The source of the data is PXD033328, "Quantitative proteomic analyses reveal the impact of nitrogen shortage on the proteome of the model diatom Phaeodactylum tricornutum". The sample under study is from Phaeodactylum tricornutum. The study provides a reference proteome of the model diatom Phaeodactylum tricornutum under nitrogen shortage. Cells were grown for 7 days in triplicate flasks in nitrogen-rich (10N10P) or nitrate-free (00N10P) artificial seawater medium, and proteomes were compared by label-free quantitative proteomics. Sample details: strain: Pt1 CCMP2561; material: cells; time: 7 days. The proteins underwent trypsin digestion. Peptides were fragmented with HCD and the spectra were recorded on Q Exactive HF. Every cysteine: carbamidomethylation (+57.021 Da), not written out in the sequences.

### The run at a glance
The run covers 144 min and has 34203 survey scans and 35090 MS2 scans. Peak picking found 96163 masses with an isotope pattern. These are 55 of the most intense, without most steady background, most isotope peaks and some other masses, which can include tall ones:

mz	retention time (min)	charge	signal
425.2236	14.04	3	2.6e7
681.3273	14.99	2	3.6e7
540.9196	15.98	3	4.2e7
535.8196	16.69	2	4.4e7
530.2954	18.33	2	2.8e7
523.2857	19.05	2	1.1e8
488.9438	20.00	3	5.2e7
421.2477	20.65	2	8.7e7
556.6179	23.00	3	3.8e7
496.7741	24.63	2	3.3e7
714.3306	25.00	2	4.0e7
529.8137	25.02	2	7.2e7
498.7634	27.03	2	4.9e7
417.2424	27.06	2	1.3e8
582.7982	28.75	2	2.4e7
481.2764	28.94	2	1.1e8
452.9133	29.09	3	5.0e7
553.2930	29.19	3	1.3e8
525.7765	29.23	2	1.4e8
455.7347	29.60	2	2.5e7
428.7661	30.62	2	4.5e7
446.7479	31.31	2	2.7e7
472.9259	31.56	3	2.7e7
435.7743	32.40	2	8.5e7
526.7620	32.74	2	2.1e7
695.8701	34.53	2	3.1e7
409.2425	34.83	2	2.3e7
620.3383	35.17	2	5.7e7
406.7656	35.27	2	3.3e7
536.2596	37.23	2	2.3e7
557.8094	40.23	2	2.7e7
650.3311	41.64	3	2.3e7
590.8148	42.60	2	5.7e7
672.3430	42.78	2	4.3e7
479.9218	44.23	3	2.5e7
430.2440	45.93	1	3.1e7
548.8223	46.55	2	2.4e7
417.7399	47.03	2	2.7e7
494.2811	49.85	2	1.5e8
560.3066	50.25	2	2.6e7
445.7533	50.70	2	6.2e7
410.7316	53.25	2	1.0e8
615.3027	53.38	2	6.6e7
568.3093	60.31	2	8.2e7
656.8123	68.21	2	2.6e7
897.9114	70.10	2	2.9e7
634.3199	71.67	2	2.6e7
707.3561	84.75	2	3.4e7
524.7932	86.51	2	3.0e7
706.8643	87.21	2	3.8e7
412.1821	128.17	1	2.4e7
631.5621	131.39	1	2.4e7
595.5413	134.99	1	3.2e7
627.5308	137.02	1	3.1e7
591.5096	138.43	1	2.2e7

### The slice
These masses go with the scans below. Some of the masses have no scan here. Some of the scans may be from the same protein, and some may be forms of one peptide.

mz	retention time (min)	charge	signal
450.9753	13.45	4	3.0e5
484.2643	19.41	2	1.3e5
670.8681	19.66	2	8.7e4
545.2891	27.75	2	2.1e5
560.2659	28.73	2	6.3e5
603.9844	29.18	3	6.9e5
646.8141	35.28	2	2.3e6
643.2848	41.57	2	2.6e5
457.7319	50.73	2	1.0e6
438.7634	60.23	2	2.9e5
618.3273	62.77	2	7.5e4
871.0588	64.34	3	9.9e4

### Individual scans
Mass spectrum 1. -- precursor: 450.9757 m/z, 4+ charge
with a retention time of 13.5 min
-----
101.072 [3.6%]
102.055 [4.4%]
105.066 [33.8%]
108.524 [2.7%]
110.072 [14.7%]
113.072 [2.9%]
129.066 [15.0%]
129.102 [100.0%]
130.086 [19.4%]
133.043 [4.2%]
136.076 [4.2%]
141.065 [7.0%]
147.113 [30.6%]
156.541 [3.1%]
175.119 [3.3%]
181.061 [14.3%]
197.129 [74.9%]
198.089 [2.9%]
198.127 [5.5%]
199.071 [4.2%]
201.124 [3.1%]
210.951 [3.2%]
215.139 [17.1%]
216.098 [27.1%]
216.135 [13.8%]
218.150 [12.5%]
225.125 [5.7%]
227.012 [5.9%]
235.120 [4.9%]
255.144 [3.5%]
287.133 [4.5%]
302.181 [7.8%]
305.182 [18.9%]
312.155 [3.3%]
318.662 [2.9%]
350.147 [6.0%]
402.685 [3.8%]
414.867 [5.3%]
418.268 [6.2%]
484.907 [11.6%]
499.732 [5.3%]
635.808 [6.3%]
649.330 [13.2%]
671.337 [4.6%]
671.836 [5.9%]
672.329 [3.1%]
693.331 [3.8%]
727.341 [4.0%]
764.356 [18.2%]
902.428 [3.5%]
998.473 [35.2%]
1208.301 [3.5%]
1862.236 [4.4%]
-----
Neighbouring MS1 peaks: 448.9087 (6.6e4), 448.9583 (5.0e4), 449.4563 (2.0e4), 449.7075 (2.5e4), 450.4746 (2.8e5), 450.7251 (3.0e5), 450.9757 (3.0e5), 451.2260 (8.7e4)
Suggested sequence: ELSQAGSKPHDACLSAK at M+2
P(correct): 99%
Protein: Uncharacterized protein (PTTT1_LOCUS9809, A0A8J9X449)
Peak identities: y1 at 147.11, y2 at 218.15, y3 at 305.18, y4 at 418.27, y6 at 649.33, y7 at 764.36, y9 at 998.47, y9++ at 499.73, y12++ at 635.81, y13++ at 671.34, y1-H2O at 129.10, y1-NH3 at 130.09, y2-NH3 at 201.12, b2-H2O at 225.13, b3-H2O at 312.16, a1 at 102.06, a2 at 215.14, internal AGS-H2O at 198.09, internal AGS at 216.10, internal SQA at 287.13, internal PHD at 350.15, imm Q at 101.07, imm H at 110.07, imm C(cam) at 133.04, y13++ 13C at 671.84

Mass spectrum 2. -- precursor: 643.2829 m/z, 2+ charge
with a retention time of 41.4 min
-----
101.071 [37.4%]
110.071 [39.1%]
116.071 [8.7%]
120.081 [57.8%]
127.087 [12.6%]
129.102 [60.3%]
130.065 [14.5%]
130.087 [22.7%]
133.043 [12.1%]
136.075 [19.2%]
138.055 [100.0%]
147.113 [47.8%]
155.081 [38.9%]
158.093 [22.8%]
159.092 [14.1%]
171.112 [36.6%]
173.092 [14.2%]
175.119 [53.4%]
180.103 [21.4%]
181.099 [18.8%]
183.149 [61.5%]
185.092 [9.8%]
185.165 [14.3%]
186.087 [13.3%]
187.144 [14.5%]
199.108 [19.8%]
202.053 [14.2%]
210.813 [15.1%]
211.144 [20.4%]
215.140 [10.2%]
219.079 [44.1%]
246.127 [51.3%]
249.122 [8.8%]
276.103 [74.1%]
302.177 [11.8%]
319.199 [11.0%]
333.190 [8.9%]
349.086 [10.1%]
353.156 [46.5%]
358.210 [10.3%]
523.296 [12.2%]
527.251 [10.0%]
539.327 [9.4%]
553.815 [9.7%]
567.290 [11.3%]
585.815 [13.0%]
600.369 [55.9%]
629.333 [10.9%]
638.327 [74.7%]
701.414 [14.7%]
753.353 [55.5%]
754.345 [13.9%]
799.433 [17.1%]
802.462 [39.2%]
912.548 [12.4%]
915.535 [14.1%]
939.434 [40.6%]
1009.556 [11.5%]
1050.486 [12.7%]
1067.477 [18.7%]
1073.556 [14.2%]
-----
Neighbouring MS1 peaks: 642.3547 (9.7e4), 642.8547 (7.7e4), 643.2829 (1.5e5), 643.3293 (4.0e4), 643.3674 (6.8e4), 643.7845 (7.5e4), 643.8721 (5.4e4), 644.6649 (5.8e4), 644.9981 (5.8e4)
Suggested sequence: AM(+15.99)QWDASFASR
P(correct): 99%
Protein: asparagine synthase (glutamine-hydrolyzing) (PHATRDRAFT_18337, B7FT50)
Peak identities: y1 at 175.12, y3 at 333.19, y5 at 567.29, y6 at 638.33, y7 at 753.35, y8 at 939.43, b2 at 219.08, y1-NH3 at 158.09, b2-CH4SO at 155.08, imm Q at 101.07, imm F at 120.08, imm W at 159.09

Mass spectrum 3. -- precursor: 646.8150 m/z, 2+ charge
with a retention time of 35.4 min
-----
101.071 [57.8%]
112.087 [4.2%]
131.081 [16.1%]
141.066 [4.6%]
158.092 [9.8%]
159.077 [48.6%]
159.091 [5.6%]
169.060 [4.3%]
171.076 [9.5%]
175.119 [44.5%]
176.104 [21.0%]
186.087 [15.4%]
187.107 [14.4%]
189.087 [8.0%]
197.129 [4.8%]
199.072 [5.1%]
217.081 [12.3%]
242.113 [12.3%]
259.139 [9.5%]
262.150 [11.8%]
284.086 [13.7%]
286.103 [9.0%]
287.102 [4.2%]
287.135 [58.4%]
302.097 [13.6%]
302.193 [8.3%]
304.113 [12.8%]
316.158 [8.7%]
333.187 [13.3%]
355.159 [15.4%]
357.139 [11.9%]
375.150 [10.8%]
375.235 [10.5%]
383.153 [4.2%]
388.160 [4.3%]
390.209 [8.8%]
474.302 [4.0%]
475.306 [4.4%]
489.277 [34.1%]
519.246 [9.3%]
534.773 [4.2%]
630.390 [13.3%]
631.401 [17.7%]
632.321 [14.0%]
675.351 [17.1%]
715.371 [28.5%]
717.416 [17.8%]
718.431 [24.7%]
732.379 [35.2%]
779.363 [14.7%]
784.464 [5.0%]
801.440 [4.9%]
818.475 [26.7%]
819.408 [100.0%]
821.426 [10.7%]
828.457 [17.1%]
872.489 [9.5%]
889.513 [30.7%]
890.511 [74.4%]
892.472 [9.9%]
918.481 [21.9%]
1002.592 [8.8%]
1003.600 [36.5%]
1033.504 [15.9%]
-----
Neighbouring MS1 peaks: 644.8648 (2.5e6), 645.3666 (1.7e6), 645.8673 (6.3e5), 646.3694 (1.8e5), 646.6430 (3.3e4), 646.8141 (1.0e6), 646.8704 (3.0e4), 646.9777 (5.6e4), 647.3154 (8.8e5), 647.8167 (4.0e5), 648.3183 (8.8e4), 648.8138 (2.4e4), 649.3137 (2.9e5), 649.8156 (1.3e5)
Suggested sequence: ASTDVSGWGVSAR
P(correct): 99%
Protein: Uncharacterized protein (PHATRDRAFT_49286, B7GA37)
Peak identities: y1 at 175.12, y3 at 333.19, y5 at 489.28, y6 at 675.35, y7 at 732.38, y8 at 819.41, y9 at 918.48, y10 at 1033.50, b2 at 159.08, b4 at 375.15, y1-NH3 at 158.09, y3-NH3 at 316.16, b2-H2O at 141.07, b3-H2O at 242.11, b4-H2O at 357.14, a2 at 131.08, internal STD-H2O at 286.10, internal STD at 304.11, internal SGWG at 388.16, imm R-NH3 at 112.09, imm W at 159.09

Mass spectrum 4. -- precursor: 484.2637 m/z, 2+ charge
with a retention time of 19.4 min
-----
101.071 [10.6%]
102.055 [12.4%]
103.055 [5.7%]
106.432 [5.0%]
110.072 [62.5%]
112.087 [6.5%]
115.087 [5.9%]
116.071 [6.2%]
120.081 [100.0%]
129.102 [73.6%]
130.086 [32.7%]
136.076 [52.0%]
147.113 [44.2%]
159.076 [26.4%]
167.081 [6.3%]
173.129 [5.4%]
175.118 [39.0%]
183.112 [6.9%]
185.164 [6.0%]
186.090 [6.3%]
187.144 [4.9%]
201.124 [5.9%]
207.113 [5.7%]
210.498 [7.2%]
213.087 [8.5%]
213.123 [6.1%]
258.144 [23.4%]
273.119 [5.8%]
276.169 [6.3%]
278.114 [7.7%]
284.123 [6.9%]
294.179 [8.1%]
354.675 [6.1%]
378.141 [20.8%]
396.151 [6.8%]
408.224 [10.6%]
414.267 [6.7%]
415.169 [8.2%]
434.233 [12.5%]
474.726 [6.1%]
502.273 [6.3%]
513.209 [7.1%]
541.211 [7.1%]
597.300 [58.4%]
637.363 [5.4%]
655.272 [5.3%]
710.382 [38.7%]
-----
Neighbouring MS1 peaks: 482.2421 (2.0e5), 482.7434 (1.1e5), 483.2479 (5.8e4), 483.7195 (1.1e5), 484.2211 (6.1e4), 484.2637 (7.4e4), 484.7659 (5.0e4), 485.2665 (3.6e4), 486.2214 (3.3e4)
Suggested sequence: TGVIYATSR
P(correct): 99%
Protein: Uncharacterized protein (PTTT1_LOCUS42233, A0A8J9STZ5)
Peak identities: y1 at 175.12, y4 at 434.23, y5 at 597.30, y6 at 710.38, b2 at 159.08, b3 at 258.14, imm R-NH3 at 112.09, imm Y at 136.08

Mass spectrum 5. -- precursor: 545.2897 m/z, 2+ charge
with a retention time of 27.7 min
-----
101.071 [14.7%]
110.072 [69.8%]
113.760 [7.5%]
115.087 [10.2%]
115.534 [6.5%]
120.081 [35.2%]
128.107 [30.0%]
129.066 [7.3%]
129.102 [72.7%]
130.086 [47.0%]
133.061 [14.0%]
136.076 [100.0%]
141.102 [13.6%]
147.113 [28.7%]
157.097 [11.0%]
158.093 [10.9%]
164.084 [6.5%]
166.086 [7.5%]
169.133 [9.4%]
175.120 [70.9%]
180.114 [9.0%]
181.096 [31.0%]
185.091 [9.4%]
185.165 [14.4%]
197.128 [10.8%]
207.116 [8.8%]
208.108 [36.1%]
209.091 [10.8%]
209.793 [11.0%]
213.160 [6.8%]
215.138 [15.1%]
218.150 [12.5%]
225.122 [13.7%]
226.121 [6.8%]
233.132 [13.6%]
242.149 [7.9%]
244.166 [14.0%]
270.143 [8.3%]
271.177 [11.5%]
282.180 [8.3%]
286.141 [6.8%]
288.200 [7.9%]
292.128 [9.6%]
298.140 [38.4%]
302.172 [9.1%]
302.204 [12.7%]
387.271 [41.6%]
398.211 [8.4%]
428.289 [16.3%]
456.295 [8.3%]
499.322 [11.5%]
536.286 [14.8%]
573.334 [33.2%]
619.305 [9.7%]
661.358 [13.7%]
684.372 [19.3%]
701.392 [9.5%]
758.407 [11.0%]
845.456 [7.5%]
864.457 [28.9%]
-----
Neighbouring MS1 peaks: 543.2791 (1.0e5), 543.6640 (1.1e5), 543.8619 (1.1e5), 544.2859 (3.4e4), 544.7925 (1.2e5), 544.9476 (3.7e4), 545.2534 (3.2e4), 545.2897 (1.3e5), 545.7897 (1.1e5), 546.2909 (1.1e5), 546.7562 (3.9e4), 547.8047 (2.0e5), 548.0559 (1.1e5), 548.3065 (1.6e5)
Suggested sequence: QPYQADVLR
P(correct): 99%
Protein: asparagine synthase (glutamine-hydrolyzing) (PHATRDRAFT_18337, B7FT50)
Peak identities: y1 at 175.12, y2 at 288.20, y3 at 387.27, y5 at 573.33, y6 at 701.39, y7 at 864.46, b2 at 226.12, y1-NH3 at 158.09, y2-NH3 at 271.18, y6-NH3 at 684.37, b2-H2O at 208.11, b2-NH3 at 209.09, a1 at 101.07, precursor-H2O++ at 536.29, internal ADV at 286.14, imm Y at 136.08

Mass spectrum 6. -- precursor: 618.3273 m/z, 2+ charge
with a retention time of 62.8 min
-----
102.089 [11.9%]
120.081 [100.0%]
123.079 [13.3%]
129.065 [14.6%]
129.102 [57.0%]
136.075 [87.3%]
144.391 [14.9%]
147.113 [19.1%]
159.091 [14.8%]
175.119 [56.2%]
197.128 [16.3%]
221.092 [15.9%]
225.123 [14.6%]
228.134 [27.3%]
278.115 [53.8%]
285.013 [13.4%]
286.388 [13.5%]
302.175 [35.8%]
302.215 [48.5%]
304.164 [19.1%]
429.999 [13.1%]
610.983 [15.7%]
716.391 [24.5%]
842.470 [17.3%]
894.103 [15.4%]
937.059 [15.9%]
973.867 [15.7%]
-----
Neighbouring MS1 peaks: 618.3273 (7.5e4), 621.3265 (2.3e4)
Suggested sequence: none found

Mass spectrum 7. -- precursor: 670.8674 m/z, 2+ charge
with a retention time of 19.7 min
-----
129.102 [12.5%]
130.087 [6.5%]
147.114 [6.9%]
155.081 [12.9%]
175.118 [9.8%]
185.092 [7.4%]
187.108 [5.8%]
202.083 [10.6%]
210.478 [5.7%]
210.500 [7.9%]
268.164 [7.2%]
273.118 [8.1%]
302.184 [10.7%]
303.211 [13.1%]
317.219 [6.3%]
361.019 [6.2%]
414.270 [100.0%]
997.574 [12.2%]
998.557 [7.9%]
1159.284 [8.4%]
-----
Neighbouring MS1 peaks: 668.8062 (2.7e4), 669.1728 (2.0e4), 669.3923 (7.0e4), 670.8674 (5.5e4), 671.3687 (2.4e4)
Suggested sequence: NSAAPLQQIDKR
P(correct): 90%
Protein: Uncharacterized protein (PTTT1_LOCUS9809, A0A8J9X449)
Peak identities: y1 at 175.12, y2 at 303.21, y8 at 997.57, b2 at 202.08, b3 at 273.12

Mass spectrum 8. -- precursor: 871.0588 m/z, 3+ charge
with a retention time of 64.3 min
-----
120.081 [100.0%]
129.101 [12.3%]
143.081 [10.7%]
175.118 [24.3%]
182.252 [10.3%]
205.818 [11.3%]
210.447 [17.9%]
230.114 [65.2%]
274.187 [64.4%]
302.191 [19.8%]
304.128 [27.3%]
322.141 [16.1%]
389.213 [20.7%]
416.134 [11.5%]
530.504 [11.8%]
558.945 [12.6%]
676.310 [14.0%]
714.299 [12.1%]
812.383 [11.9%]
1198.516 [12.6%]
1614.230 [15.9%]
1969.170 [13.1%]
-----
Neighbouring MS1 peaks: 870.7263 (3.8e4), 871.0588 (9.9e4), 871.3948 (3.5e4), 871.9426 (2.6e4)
Suggested sequence: SSFLSDADYHHLTQCETLDDVR at M+2
P(correct): 60%
Lower-ranked matches: other (40%)
Protein: V-type proton ATPase subunit (PHATR_21030, B5Y3H8), if the peptide is right
Peak identities: y1 at 175.12, y2 at 274.19, y3 at 389.21, y13++ at 812.38, b3 at 322.14, b3-H2O at 304.13, internal TQ at 230.11, imm F at 120.08

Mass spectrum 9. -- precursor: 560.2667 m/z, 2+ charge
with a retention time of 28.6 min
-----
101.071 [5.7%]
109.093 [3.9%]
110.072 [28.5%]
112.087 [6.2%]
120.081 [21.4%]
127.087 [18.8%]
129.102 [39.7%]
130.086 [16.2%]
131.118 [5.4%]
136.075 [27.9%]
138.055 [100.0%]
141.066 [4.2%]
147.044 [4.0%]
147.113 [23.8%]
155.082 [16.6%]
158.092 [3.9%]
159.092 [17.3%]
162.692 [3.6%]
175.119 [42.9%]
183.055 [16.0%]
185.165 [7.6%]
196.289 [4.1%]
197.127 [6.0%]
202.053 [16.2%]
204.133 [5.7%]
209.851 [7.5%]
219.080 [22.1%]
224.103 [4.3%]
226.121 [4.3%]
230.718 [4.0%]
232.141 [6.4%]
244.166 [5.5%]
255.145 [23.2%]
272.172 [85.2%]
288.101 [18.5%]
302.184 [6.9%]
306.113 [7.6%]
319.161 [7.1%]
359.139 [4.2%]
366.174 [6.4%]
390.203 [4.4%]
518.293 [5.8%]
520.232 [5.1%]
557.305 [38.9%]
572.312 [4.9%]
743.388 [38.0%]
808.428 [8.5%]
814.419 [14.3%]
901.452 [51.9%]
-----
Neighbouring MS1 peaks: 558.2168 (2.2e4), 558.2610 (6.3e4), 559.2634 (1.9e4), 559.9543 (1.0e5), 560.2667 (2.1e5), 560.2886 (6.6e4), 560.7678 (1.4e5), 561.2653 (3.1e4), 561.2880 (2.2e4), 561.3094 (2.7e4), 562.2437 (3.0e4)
Suggested sequence: AM(+15.99)SAWGVEPR
P(correct): 99%
Protein: asparagine synthase (glutamine-hydrolyzing) (PHATRDRAFT_18337, B7FT50)
Peak identities: y1 at 175.12, y2 at 272.17, y5 at 557.31, y6 at 743.39, y7 at 814.42, y8 at 901.45, b2 at 219.08, b3 at 306.11, y1-NH3 at 158.09, y2-NH3 at 255.15, b2-CH4SO at 155.08, b3-H2O at 288.10, b4-H2O at 359.14, imm R-NH3 at 112.09, imm W at 159.09

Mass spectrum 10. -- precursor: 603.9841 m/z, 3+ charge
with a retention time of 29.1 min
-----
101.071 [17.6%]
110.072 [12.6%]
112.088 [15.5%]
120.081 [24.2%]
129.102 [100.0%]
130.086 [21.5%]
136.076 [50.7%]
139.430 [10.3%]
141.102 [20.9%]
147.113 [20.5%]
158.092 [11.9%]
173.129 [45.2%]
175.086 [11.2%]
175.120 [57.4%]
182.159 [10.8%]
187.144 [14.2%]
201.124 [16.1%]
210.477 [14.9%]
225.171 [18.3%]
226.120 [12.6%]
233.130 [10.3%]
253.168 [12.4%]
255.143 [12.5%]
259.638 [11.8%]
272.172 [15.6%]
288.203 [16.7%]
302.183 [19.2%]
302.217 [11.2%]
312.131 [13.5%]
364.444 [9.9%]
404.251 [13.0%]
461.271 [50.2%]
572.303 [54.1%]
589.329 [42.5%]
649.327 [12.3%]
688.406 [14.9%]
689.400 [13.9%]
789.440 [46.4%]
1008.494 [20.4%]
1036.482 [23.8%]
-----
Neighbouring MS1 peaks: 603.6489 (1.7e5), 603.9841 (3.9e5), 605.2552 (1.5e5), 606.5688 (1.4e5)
Suggested sequence: no peptide assigned

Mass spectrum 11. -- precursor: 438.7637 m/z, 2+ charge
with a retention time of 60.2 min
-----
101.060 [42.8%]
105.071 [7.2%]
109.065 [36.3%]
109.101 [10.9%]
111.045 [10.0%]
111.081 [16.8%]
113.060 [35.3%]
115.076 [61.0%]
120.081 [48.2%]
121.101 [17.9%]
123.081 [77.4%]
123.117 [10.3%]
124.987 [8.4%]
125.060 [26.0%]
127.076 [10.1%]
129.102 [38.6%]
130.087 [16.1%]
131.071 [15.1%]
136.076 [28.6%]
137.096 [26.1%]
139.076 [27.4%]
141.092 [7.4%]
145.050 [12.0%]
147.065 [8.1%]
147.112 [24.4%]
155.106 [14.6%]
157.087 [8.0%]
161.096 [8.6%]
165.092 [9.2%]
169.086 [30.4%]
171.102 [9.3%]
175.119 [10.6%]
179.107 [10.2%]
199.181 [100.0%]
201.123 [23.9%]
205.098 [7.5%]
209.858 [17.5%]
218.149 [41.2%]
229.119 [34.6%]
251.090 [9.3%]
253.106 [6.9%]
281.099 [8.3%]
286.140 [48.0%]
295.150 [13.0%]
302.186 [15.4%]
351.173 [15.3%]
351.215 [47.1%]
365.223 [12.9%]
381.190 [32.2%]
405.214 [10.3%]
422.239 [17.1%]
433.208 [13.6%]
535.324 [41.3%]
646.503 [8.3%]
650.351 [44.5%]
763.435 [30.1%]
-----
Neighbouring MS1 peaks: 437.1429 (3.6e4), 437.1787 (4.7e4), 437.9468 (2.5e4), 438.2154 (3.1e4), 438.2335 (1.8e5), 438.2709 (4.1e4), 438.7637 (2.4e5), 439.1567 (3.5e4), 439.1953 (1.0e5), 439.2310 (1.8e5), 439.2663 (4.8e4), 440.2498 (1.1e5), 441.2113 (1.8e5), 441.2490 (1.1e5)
Suggested sequence: IIDLGFAK
P(correct): 99%
Protein: Uncharacterized protein (PHATRDRAFT_3730, B7G4C0)
Peak identities: y1 at 147.11, y2 at 218.15, y4 at 422.24, y5 at 535.32, y6 at 650.35, y7 at 763.44, y1-H2O at 129.10, y1-NH3 at 130.09, y2-NH3 at 201.12, y4-NH3 at 405.21, a2 at 199.18, internal DLG at 286.14, internal DLGF at 433.21, imm F at 120.08

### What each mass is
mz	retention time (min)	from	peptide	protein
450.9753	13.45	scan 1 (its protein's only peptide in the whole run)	ELSQAGSKPHDACLSAK at M+2	Uncharacterized protein (A0A8J9X449) (rests on one peptide)
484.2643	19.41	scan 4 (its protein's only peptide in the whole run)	TGVIYATSR	Uncharacterized protein (A0A8J9STZ5) (rests on one peptide)
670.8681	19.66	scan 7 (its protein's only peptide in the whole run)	NSAAPLQQIDKR	Uncharacterized protein (A0A8J9X449) (rests on one peptide)
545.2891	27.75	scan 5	QPYQADVLR	asparagine synthase (glutamine-hydrolyzing) (B7FT50)
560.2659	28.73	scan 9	AM(+15.99)SAWGVEPR	asparagine synthase (glutamine-hydrolyzing) (B7FT50)
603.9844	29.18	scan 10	unknown	-
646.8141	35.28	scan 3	ASTDVSGWGVSAR	Uncharacterized protein (B7GA37)
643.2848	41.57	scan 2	AM(+15.99)QWDASFASR	asparagine synthase (glutamine-hydrolyzing) (B7FT50)
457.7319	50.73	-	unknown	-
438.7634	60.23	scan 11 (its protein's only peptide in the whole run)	IIDLGFAK	Uncharacterized protein (B7G4C0) (rests on one peptide)
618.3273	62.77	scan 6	unknown	-
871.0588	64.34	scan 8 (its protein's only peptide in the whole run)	SSFLSDADYHHLTQCETLDDVR at M+2 (uncertain)	V-type proton ATPase subunit (B5Y3H8), if the peptide is right (rests on one peptide)

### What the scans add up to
- Scans 1 and 7: 2 peptides of Uncharacterized protein (PTTT1_LOCUS9809, A0A8J9X449). These scans cover residues 17-28 and 379-395 of its 452 residues.
- Scans 2, 5 and 9: 3 peptides of asparagine synthase (glutamine-hydrolyzing) (PHATRDRAFT_18337, B7FT50). These scans cover residues 223-231, 403-412 and 551-561 of its 596 residues.